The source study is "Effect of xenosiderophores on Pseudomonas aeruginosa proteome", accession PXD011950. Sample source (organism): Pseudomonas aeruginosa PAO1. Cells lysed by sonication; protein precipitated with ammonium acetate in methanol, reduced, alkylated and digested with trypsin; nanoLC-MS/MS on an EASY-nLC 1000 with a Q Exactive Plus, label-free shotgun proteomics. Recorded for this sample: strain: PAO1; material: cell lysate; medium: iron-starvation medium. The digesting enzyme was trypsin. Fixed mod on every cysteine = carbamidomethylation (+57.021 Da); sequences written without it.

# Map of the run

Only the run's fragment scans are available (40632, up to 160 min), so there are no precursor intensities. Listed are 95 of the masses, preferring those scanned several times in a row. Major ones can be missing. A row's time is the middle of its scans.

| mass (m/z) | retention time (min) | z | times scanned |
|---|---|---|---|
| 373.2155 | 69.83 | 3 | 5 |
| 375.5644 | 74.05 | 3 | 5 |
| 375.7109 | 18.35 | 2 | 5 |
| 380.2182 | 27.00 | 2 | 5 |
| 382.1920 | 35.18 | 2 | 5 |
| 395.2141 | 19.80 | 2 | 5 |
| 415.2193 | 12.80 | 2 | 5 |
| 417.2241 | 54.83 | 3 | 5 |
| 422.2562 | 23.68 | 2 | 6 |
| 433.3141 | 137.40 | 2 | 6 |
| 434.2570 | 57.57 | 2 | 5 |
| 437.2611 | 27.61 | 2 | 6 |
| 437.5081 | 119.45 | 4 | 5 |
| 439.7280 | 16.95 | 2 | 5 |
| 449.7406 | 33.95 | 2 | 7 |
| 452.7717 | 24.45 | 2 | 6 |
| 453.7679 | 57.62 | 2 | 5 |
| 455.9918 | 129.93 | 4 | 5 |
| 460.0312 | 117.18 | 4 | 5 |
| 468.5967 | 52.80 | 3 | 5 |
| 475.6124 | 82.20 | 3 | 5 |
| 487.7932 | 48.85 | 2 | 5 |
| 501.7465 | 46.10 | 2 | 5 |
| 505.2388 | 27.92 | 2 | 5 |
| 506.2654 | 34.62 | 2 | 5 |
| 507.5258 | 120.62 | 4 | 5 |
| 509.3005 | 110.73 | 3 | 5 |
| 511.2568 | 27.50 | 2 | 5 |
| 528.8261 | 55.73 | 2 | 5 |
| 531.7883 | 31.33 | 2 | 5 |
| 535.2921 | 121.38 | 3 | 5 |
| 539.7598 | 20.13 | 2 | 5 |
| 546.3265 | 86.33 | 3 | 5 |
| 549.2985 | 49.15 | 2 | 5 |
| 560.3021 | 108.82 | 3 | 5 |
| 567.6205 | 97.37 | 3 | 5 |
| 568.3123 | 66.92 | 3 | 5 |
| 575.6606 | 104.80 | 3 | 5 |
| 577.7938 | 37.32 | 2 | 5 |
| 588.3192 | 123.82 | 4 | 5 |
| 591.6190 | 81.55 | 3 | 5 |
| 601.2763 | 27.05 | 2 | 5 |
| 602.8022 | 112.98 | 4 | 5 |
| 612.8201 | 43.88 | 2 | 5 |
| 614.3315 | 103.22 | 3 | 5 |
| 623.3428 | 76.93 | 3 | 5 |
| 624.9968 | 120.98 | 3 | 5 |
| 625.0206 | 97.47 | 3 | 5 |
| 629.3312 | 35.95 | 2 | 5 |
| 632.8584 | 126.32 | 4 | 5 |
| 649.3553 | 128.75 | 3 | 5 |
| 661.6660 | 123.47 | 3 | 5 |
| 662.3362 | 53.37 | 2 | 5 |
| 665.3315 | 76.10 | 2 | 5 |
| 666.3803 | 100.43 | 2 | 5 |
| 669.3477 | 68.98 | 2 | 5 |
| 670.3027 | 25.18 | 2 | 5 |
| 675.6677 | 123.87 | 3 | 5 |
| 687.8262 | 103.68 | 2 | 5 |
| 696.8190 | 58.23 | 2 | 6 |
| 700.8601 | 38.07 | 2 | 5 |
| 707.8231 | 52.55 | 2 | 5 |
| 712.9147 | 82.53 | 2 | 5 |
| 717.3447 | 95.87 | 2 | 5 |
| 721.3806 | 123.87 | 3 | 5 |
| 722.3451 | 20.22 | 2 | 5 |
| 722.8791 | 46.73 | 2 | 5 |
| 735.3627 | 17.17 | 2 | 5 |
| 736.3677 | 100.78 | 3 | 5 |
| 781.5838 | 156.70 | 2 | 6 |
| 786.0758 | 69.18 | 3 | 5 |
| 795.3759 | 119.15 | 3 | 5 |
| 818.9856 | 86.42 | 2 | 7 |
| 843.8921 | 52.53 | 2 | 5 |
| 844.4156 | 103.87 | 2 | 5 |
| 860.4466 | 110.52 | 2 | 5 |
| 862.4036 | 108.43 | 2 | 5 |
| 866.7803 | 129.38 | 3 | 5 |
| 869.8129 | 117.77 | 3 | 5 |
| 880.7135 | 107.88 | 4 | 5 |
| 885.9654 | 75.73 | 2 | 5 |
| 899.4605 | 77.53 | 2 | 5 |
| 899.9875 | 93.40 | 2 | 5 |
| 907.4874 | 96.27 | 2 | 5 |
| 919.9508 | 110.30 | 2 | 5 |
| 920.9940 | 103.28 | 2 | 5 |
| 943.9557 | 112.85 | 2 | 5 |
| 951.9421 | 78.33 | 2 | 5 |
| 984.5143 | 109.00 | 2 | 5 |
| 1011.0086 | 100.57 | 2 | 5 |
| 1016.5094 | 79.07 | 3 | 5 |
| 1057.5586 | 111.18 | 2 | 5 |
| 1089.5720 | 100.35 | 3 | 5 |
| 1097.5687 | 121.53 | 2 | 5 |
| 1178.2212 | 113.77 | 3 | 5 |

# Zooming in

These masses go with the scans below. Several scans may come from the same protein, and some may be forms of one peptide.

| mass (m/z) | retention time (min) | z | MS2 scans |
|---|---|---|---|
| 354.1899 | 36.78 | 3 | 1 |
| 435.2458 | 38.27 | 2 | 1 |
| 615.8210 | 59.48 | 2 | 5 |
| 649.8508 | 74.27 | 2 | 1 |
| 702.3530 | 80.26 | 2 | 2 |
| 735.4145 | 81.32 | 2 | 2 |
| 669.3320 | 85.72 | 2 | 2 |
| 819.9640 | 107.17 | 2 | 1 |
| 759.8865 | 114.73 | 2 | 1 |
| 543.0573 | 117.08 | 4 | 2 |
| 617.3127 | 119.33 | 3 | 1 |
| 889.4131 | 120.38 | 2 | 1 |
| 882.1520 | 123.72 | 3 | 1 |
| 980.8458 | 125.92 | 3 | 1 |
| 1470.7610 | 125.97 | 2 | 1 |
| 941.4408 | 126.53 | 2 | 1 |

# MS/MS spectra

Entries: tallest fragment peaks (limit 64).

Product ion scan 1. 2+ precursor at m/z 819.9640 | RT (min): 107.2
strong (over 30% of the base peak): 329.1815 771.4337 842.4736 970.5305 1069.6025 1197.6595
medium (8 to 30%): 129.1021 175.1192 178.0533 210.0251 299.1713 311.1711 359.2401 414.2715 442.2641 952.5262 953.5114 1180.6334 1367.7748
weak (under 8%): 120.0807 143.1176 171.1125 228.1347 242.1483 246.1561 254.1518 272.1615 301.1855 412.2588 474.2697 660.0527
Peak labels:
ion	m/z
y1 +R	175.1192
y2 +A	246.1561
y3 +I	359.2401
y4 +D	474.2697
y7 +PSI	771.4337
y8 +A	842.4736
y9 +Q	970.5305
y10 +V	1069.6025
y11 +Q	1197.6595
y13 +GI	1367.7748
b3 +SAL	272.1615
b4 +G	329.1815
b5 +I	442.2641
y9-H2O	952.5262
y9-NH3	953.5114
y11-NH3	1180.6334
b3-H2O	254.1518
b4-H2O	311.1711
a4	301.1855
a5	414.2715
int(LG-CO)	143.1176
int(LG)	171.1125
int(QV)	228.1347
int(IQ)	242.1483
int(GIQ)	299.1713
int(LGIQ)	412.2588
Call: SALGIQVQAPSIDIAR, 0.99

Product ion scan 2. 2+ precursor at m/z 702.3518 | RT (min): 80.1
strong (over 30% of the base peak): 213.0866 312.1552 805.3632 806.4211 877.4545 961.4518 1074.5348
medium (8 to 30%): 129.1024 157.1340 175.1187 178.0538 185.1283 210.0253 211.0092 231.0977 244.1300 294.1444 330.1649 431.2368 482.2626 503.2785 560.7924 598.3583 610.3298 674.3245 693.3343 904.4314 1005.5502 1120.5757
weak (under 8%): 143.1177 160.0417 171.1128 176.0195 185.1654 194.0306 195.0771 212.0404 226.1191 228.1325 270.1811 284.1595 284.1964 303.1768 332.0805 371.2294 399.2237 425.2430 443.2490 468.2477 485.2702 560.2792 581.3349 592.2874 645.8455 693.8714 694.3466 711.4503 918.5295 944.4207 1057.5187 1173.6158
Peak labels:
ion	m/z
y1 +R	175.1187
y2 +Q	303.1768
y3 +Q	431.2368
y4 +E	560.2792
y5 +N	674.3245
y6 +M	805.3632
y7 +V	904.4314
y8 +G	961.4518
y9 +L	1074.5348
y10 +V	1173.6158
b2 +ET	231.0977
b3 +V	330.1649
b4 +L	443.2490
y8-NH3	944.4207
y9-NH3	1057.5187
b2-H2O	213.0866
b3-H2O	312.1552
b4-H2O	425.2430
b5-H2O	482.2626
b6-H2O	581.3349
int(LG-CO)	143.1177
int(LG)	171.1128
int(VLG)	270.1811
int(TVLG)	371.2294
Call: ETVLGVMNEQQR, 0.99
Probable second peptide in the scan: LAVDKALTANMTR/2 at m/z 702.39, with b2 185.1283, b3 284.1964, b4 399.2237, y5 592.2874, b6 598.3583, y6 693.3343, y7 806.4211, y8 877.4545, y9 1005.5502, y10 1120.5757

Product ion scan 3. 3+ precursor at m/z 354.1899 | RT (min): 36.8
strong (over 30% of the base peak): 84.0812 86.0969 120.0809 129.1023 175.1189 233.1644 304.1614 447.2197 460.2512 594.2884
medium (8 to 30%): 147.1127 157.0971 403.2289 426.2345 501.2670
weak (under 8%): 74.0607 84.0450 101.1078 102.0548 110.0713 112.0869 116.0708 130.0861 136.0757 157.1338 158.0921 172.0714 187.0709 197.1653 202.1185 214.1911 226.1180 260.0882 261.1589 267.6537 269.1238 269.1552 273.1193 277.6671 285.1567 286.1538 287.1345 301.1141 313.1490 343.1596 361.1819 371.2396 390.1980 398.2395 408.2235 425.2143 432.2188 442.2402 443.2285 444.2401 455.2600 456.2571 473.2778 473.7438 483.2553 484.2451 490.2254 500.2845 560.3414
Peak labels: nothing assigned
Call: no confident match

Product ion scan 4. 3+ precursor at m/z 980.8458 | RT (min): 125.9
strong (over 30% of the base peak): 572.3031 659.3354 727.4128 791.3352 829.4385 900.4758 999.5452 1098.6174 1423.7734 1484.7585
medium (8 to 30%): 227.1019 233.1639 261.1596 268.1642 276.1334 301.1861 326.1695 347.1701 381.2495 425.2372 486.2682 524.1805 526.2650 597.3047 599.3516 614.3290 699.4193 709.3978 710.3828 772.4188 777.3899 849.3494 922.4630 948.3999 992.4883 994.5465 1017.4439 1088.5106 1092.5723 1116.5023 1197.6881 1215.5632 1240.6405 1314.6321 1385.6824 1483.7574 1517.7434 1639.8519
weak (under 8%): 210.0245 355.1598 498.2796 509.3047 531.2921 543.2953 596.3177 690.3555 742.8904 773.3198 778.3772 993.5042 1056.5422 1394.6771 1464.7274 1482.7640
Peak labels:
ion	m/z
y5	572.3031
y6 +S	659.3354
y7 +L	772.4188
y8 +G	829.4385
y9 +A	900.4758
y10 +V	999.5452
y11 +V	1098.6174
y12 +V	1197.6881
y12²⁺	599.3516
y14 +PE	1423.7734
y16 +TD	1639.8519
b2 +QF	276.1334
b3 +A	347.1701
b5 +PV	543.2953
b6 +A	614.3290
b7 +I	727.4128
b14	1517.7434
y24-NH3²⁺	1240.6405
b5-NH3	526.2650
b6-H2O	596.3177
b6-NH3	597.3047
b7-H2O	709.3978
b7-NH3	710.3828
b13-NH3	1385.6824
a7	699.4193
int(PE)	227.1019
int(APV)	268.1642
int(PEV)	326.1695
int(PEQ)	355.1598
int(PVAI)	381.2495
int(PEVV)	425.2372
int(CFTD)	524.1805
Call: QFAPVAIPAVCFTDPEVVVAGLSPEQAK, 0.99

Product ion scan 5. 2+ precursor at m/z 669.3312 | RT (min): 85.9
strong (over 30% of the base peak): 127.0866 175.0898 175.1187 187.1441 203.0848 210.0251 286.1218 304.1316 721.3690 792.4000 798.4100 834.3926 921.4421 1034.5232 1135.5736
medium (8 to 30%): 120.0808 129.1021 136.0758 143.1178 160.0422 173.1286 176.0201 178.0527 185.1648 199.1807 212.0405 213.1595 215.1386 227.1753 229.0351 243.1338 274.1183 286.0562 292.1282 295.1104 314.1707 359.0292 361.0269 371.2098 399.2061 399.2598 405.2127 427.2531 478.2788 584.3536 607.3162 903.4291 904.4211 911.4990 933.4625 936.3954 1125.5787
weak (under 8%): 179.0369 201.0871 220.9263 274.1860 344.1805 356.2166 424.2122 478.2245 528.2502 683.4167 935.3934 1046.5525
Peak labels:
ion	m/z
y1 +R	175.1187
y2 +V	274.1860
y4 +GF	478.2788
y5 +E	607.3162
y6 +N	721.3690
y7 +A	792.4000
y8 +E	921.4421
y9 +L	1034.5232
y10 +T	1135.5736
b2 +AM	203.0848
b3 +T	304.1316
y8-H2O	903.4291
y8-NH3	904.4211
b3-H2O	286.1218
b4-H2O	399.2061
b5-H2O	528.2502
a2	175.0898
int(TL-CO)	187.1441
int(EA)	201.0871
int(TL)	215.1386
int(LE)	243.1338
int(LEA)	314.1707
int(TLE)	344.1805
immonium F	120.0808
Call: AMTLEANEGFVR, 0.99

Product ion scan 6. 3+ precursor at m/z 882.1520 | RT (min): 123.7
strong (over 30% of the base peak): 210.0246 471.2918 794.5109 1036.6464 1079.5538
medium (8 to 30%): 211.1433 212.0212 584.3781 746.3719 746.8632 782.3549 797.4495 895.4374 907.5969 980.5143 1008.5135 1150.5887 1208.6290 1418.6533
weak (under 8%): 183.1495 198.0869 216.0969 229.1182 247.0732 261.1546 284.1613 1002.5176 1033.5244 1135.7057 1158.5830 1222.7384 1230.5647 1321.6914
Peak labels:
ion	m/z
y3 +GGK	261.1546
y5 +PL	471.2918
y6 +L	584.3781
y8 +PI	794.5109
y9 +L	907.5969
y10 +E	1036.6464
y11 +V	1135.7057
y12 +S	1222.7384
b6	782.3549
b7 +L	895.4374
b8 +L	1008.5135
b9 +A	1079.5538
b10 +A	1150.5887
b14-H2O²⁺	746.3719
b14-NH3²⁺	746.8632
int(LP-CO)	183.1495
int(SQ-H2O)	198.0869
int(LP)	211.1433
int(SQ)	216.0969
int(VE)	229.1182
Call: IECEHLLLAAGSQSVELPILPLGGK, 0.99

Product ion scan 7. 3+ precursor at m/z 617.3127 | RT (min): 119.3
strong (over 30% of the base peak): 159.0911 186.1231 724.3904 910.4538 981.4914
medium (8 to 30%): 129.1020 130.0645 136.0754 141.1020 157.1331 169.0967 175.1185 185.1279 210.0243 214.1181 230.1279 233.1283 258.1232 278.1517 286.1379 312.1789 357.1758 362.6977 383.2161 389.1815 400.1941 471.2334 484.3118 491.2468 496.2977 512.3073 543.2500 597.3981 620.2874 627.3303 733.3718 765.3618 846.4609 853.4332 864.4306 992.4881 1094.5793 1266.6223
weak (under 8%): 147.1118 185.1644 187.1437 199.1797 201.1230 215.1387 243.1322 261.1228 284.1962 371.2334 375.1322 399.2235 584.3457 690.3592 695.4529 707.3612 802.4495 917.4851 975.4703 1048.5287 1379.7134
Peak labels:
ion	m/z
y1 +R	175.1185
y2 +H	312.1789
y3 +A	383.2161
y4 +L	496.2977
y5 +M	627.3303
y6 +P	724.3904
y6²⁺	362.6977
y7 +E	853.4332
y8 +G	910.4538
y9 +A	981.4914
y9²⁺	491.2468
y10 +L	1094.5793
y12 +GD	1266.6223
y13 +I	1379.7134
y13²⁺	690.3592
b2 +NV	214.1181
b3 +W	400.1941
b4 +A	471.2334
y6-NH3	707.3612
a2	186.1231
int(AI-CO)	157.1331
int(AI)	185.1279
int(WA-CO)	230.1279
int(WA)	258.1232
int(IGD)	286.1379
int(AIGD)	357.1758
int(IGDL)	399.2235
immonium W	159.0911
Call: NVWAIGDLAGEPMLAHR, 0.90

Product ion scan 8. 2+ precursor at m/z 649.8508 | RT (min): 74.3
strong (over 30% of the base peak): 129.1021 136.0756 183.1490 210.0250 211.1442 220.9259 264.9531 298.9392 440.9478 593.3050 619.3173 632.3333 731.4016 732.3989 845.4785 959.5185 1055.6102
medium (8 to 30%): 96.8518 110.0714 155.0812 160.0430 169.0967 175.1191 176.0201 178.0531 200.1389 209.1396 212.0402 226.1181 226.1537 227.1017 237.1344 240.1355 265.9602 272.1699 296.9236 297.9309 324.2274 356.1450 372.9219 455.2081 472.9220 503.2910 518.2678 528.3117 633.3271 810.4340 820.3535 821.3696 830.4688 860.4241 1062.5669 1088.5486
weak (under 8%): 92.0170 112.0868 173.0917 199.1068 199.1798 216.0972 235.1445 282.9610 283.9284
Peak labels:
ion	m/z
y1 +R	175.1191
y4 +VQT	503.2910
y5 +E	632.3333
y6 +V	731.4016
y7 +V	830.4688
y8 +E	959.5185
y9 +E	1088.5486
y10²⁺ +P	593.3050
b2 +LP	211.1442
a2	183.1490
int(PEE)	356.1450
int(PEEV)	455.2081
immonium R-NH3	112.0868
Call: LPEEVVEVQTR, 0.99
Probable second peptide in the scan: ATAPILITGASQR/2 at m/z 649.88, with b2 173.0917, y5 518.2678, y6 619.3173, y7 732.3989, y8 845.4785, y10 1055.6102

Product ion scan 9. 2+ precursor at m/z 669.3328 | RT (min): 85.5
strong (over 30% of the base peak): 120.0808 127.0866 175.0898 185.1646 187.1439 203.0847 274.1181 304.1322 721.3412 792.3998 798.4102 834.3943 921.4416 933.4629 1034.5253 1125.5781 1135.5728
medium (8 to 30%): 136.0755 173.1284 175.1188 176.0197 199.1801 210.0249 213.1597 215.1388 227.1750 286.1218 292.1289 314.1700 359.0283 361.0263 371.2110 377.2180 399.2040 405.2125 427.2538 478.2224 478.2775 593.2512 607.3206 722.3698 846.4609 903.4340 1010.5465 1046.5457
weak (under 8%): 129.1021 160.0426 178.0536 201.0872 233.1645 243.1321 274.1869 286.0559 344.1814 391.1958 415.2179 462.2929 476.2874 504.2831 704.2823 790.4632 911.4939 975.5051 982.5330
The same precursor as scan 5 and at about the same time. Recurring here: scan 5's y1, y2, y4, y5, y7, y8, y9 and y10.
Peak labels:
ion	m/z
y1 +R	175.1188
y2 +V	274.1869
y4 +GF	478.2775
y5 +E	607.3206
y7 +AN	792.3998
y8 +E	921.4416
y9 +L	1034.5253
y10 +T	1135.5728
b2 +AM	203.0847
b3 +T	304.1322
y8-H2O	903.4340
b3-H2O	286.1218
b4-H2O	399.2040
a2	175.0898
int(LEA)	314.1700
int(TLE)	344.1814
int(TLEA)	415.2179
immonium F	120.0808
Call: AMTLEANEGFVR, 0.99

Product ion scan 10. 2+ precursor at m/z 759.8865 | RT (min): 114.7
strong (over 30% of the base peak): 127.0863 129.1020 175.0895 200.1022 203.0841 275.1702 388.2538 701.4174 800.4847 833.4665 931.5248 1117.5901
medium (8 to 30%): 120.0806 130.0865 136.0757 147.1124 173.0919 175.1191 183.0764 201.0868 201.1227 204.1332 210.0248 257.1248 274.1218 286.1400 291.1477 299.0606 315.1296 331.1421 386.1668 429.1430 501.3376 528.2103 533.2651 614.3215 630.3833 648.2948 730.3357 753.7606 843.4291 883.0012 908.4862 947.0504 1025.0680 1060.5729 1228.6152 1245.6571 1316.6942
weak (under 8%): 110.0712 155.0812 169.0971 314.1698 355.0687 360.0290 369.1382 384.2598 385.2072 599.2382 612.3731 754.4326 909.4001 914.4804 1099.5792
Peak labels:
ion	m/z
y1 +K	147.1124
y2 +G	204.1332
y3 +A	275.1702
y4 +I	388.2538
y5 +L	501.3376
y6 +E	630.3833
y7 +A	701.4174
y8 +V	800.4847
y9 +M	931.5248
y10 +E	1060.5729
y11 +G	1117.5901
y12 +Q	1245.6571
y13 +A	1316.6942
b2 +AM	203.0841
b3 +A	274.1218
y1-H2O	129.1020
y1-NH3	130.0865
y6-H2O	612.3731
y11-H2O	1099.5792
y12-NH3	1228.6152
y12-H2O²⁺	614.3215
a2	175.0895
int(AE-CO)	173.0919
int(AE-H2O)	183.0764
int(AQ)	200.1022
int(AE)	201.0868
int(AQG)	257.1248
int(AEL)	314.1698
int(QGE)	315.1296
int(MAQ)	331.1421
int(AQGE)	386.1668
Call: AMAQGEMVAELIAGK, 0.99

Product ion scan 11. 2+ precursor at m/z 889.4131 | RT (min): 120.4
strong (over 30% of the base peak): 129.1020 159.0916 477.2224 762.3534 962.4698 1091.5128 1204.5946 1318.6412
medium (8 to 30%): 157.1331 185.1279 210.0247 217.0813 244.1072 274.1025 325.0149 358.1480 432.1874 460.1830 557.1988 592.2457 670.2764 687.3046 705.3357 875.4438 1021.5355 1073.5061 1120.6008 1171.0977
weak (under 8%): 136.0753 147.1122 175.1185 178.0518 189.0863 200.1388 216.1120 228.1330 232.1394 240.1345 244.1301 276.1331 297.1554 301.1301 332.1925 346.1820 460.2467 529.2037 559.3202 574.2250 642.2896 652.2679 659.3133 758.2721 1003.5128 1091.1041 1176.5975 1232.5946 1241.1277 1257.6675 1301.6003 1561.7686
Peak labels:
ion	m/z
y1 +R	175.1185
y2 +G	232.1394
y3 +N	346.1820
y4 +M	477.2224
y5 +D	592.2457
y6 +L	705.3357
y7 +G	762.3534
y8 +L	875.4438
y9 +S	962.4698
y10 +E	1091.5128
y11 +L	1204.5946
y12 +N	1318.6412
b2 +SE	217.0813
b3 +G	274.1025
b4 +W	460.1830
b5 +N	574.2250
b6 +L	687.3046
b12	1301.6003
b5-NH3	557.1988
b6-NH3	670.2764
a2	189.0863
a4	432.1874
a6	659.3133
int(NL-CO)	200.1388
int(GW-CO)	216.1120
int(NL)	228.1330
int(GW)	244.1072
int(WN)	301.1301
int(GWN)	358.1480
immonium W	159.0916
Call: SEGWNLESLGLDMNGR, 0.99

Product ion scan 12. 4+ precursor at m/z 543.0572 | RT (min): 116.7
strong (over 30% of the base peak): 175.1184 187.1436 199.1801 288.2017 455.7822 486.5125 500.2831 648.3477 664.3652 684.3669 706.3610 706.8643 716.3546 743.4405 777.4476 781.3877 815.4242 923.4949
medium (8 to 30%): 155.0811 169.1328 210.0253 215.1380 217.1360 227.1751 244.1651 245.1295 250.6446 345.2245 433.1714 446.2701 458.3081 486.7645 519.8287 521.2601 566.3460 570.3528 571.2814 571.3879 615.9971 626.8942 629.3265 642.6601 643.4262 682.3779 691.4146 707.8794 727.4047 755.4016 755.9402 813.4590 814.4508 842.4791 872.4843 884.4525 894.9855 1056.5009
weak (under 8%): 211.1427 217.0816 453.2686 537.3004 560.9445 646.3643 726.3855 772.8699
Peak labels:
ion	m/z
y1 +R	175.1184
y5³⁺	215.1380
y8²⁺ +PVA	455.7822
y9²⁺ +K	519.8287
y10²⁺ +T	570.3528
y11²⁺ +L	626.8942
y12²⁺ +E	691.4146
y13²⁺ +E	755.9402
y15²⁺ +YD	894.9855
y16²⁺ +G	923.4949
y16³⁺	615.9971
y17³⁺ +P	648.3477
y17⁴⁺	486.5125
b2 +IL	227.1751
b14-NH3²⁺	755.4016
a2	199.1801
int(PGYD)	433.1714
y17⁴⁺ isotope	486.7645
Call: ILPGYDEELTKPVAQALRR, 0.99

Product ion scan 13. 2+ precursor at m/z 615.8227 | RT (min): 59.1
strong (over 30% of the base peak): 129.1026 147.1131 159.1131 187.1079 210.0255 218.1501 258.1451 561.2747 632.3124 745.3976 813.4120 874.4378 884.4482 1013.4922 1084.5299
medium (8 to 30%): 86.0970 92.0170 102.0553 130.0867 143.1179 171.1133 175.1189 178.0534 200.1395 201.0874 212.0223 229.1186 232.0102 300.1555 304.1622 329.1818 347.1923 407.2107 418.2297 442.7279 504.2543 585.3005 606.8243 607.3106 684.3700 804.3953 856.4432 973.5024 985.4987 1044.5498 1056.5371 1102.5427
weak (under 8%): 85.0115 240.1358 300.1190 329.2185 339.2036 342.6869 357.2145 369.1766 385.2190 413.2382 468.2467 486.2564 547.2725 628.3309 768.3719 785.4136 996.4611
Peak labels:
ion	m/z
y1 +R	175.1189
y5	504.2543
y6 +G	561.2747
y7 +A	632.3124
y8 +L	745.3976
y9 +E	874.4378
y10 +V	973.5024
y11 +A	1044.5498
b2 +SV	187.1079
b3 +A	258.1451
b4 +V	357.2145
b5 +E	486.2564
b12	1056.5371
b3-H2O	240.1358
b4-H2O	339.2036
b5-H2O	468.2467
a2	159.1131
a4	329.2185
precursor-H2O²⁺	606.8243
precursor-NH3²⁺	607.3106
int(AVE)	300.1555
int(AVEL)	413.2382
immonium L/I	86.0970
immonium E	102.0553
Call: SVAVELAGGGSQR, 0.99
Probable second peptide in the scan: RVEAEVEAEAK/2 at m/z 615.82, with y1 147.1131, y2 218.1501, y3 347.1923, b3 385.2190, y4 418.2297, y5 547.2725, b5 585.3005, b6 684.3700, b7 813.4120, b8 884.4482, b9 1013.4922, b10 1084.5299

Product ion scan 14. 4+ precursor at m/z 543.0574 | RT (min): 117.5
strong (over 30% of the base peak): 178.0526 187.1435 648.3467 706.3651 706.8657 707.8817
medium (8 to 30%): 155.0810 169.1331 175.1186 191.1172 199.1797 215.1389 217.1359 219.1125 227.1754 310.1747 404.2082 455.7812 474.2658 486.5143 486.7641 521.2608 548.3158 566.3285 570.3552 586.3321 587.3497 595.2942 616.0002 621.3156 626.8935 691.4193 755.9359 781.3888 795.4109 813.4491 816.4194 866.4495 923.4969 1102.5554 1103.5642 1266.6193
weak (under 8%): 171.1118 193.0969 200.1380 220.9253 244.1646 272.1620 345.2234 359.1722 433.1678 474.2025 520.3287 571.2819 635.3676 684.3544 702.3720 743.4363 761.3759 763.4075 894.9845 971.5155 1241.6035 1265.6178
Same precursor as scan 12. Recurring here: scan 12's y11²⁺, y12²⁺, y13²⁺, y15²⁺, y16²⁺, y16³⁺, y17³⁺ and y17⁴⁺.
Peak labels:
ion	m/z
y1 +R	175.1186
y5³⁺	215.1389
y8²⁺ +PVA	455.7812
y10²⁺ +TK	570.3552
y11²⁺ +L	626.8935
y12²⁺ +E	691.4193
y13²⁺ +E	755.9359
y14²⁺ +D	813.4491
y15²⁺ +Y	894.9845
y16²⁺ +G	923.4969
y16³⁺	616.0002
y17³⁺ +P	648.3467
y17⁴⁺	486.5143
b2 +IL	227.1754
b11-H2O²⁺	621.3156
a2	199.1797
y17⁴⁺ isotope	486.7641
Call: ILPGYDEELTKPVAQALRR, 0.99

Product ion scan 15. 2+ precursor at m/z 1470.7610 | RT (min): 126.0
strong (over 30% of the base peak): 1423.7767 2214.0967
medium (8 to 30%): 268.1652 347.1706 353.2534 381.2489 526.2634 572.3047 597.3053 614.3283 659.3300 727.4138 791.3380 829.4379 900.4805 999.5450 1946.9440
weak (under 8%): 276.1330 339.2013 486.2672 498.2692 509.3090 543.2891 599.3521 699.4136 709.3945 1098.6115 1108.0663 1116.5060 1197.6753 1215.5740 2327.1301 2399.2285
Same neutral mass as scan 4, in a different charge state and at about the same time. Shared peaks include that scan's y5, y6, y8, y9, y10, y11, y12 and y14.
Peak labels:
ion	m/z
y5	572.3047
y6 +S	659.3300
y8 +GL	829.4379
y9 +A	900.4805
y10 +V	999.5450
y11 +V	1098.6115
y12 +V	1197.6753
y14 +PE	1423.7767
y18	1946.9440
y21 +PAV	2214.0967
b2 +QF	276.1330
b3 +A	347.1706
b5 +PV	543.2891
b6 +A	614.3283
b7 +I	727.4138
b5-NH3	526.2634
b6-NH3	597.3053
b7-H2O	709.3945
a7	699.4136
int(APV)	268.1652
int(APVA)	339.2013
int(PVAI)	381.2489
Call: QFAPVAIPAVCFTDPEVVVAGLSPEQAK, 0.99

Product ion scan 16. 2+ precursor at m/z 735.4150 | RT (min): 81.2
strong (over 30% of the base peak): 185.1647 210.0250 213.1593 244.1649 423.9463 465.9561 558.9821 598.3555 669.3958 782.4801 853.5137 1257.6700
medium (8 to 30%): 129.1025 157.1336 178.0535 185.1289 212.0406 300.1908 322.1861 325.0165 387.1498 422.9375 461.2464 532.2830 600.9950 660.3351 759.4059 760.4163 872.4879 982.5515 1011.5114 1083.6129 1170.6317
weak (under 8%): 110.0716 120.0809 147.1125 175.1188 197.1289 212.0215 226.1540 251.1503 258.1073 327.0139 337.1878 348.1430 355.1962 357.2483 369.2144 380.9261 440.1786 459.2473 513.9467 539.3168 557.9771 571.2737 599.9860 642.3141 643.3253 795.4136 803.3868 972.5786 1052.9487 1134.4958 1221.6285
Peak labels:
ion	m/z
y1 +K	147.1125
y2 +P	244.1649
y3 +L	357.2483
y6 +PGS	598.3555
y7 +A	669.3958
y8 +L	782.4801
y9 +A	853.5137
y10 +E	982.5515
y11 +T	1083.6129
y12 +S	1170.6317
y13 +S	1257.6700
b2 +VI	213.1593
b3 +S	300.1908
y1-H2O	129.1025
y2-H2O	226.1540
b4-H2O	369.2144
a2	185.1647
int(PGSL)	355.1962
Call: VISSTEALAPGSLPK, 0.99
Probable second peptide in the scan: AIMEAADKTDSPVIVQASAGAR/3 at m/z 734.38, with y1 175.1188, b2 185.1289, y5 461.2464, y6 532.2830, y8 759.4059, y9 872.4879

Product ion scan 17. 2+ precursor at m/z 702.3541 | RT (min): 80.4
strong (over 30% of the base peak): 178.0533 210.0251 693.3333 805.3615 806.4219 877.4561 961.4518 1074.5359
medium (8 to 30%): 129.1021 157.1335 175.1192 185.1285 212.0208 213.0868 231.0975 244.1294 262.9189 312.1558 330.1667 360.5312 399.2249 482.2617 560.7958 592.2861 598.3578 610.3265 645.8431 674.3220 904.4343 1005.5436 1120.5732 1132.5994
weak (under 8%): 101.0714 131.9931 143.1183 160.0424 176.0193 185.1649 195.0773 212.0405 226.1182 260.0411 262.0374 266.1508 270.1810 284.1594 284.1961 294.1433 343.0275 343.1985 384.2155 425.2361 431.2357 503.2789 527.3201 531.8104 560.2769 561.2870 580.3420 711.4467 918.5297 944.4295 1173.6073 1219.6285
The same precursor as scan 2 and at about the same time. Shared peaks include scan 2's y3, y4, y5, y6, y7, y8, y9 and y10.
Peak labels:
ion	m/z
y1 +R	175.1192
y3 +QQ	431.2357
y4 +E	560.2769
y5 +N	674.3220
y6 +M	805.3615
y7 +V	904.4343
y8 +G	961.4518
y9 +L	1074.5359
y10 +V	1173.6073
b2 +ET	231.0975
b3 +V	330.1667
y8-NH3	944.4295
b2-H2O	213.0868
b3-H2O	312.1558
b4-H2O	425.2361
b5-H2O	482.2617
int(VLG)	270.1810
immonium Q	101.0714
Call: ETVLGVMNEQQR, 0.99
Probable second peptide in the scan: LAVDKALTANMTR/2 at m/z 702.39, with b2 185.1285, b3 284.1961, b4 399.2249, b5 527.3201, y5 592.2861, b6 598.3578, y6 693.3333, y7 806.4219, y8 877.4561, y10 1120.5732

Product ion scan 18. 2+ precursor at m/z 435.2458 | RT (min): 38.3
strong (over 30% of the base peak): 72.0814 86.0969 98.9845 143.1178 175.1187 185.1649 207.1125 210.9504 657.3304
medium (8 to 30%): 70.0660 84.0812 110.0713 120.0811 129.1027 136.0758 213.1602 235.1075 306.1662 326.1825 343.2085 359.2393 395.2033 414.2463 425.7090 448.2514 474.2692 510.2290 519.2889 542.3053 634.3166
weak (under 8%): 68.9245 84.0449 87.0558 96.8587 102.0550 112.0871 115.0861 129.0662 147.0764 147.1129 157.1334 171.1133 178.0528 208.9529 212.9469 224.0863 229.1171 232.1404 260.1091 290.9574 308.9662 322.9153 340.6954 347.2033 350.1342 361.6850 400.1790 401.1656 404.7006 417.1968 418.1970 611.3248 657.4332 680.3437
Peak labels:
ion	m/z
y1 +R	175.1187
y3 +PA	343.2085
y4 +A	414.2463
y6 +GA	542.3053
y7 +D	657.3304
b2 +VL	213.1602
y3-NH3	326.1825
a2	185.1649
int(GA)	129.0662
int(LD)	229.1171
immonium P	70.0660
immonium V	72.0814
immonium L/I	86.0969
immonium R-NH3	112.0871
Call: VLDGAAPAR, 0.98

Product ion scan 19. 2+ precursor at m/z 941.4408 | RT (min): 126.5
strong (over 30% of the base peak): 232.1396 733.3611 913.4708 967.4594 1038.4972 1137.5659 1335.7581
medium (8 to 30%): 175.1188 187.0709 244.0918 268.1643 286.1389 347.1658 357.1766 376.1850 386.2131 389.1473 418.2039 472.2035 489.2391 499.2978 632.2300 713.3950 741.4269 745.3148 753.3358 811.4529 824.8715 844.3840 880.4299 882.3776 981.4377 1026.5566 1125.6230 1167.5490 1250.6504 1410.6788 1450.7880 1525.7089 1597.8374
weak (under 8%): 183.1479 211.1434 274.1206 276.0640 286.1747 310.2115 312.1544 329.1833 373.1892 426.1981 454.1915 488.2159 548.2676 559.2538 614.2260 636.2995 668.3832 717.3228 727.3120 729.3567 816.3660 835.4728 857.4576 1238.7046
Peak labels:
ion	m/z
y1 +R	175.1188
y2 +G	232.1396
y3 +N(deam)	347.1658
y4 +A	418.2039
y5 +A	489.2391
y7 +PF	733.3611
y8 +F	880.4299
y9 +S	967.4594
y10 +A	1038.4972
y11 +V	1137.5659
y12 +L	1250.6504
y13 +C	1410.6788
y14 +D	1525.7089
b2 +DA	187.0709
b3 +G	244.0918
b4 +L	357.1766
b5 +D	472.2035
b6 +C	632.2300
b7 +L	745.3148
b8 +V	844.3840
b5-H2O	454.1915
b6-H2O	614.2260
b7-H2O	727.3120
a4	329.1833
a7	717.3228
int(CL)	274.1206
int(DC)	276.0640
int(GLD)	286.1389
int(CLV)	373.1892
int(LDC)	389.1473
int(DCLV)	488.2159
Call: DAGLDCLVASFPFAAN(deam)GR, 0.99

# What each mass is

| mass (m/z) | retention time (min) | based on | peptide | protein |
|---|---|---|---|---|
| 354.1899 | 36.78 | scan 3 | unlabelled | - |
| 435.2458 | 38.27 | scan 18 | VLDGAAPAR | selB |
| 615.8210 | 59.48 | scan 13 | SVAVELAGGGSQR | lpdV |
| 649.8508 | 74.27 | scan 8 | LPEEVVEVQTR | selB |
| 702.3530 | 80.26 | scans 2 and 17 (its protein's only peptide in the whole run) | ETVLGVMNEQQR | pilU (rests on one peptide) |
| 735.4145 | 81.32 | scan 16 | VISSTEALAPGSLPK | lpdV |
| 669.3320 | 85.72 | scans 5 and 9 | AMTLEANEGFVR | lpdV |
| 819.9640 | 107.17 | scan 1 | SALGIQVQAPSIDIAR | lpdV |
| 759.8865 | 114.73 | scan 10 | AMAQGEMVAELIAGK | lpdV |
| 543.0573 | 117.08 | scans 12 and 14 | ILPGYDEELTKPVAQALRR | lpdV |
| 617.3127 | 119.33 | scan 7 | NVWAIGDLAGEPMLAHR | lpdV |
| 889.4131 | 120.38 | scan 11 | SEGWNLESLGLDMNGR | lpdV |
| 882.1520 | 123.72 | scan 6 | IECEHLLLAAGSQSVELPILPLGGK | lpdV |
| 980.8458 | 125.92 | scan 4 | QFAPVAIPAVCFTDPEVVVAGLSPEQAK | lpdV |
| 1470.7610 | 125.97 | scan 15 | QFAPVAIPAVCFTDPEVVVAGLSPEQAK | lpdV |
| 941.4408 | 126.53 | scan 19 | DAGLDCLVASFPFAAN(deam)GR | lpdV |

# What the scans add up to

- Scans 1, 4, 5, 6, 7, 9, 10, 11, 12, 13, 14, 15, 16 and 19: 11 peptides of Dihydrolipoyl dehydrogenase (lpdV, Q9I1L9). These scans cover residues 72-87, 126-178, 212-230, 276-291, 305-336 and 339-396 of its 464 residues.
- Scans 8 and 18: 2 peptides of Selenocysteine-specific elongation factor (selB, Q9HV02). These scans cover residues 352-360 and 412-422 of its 641 residues.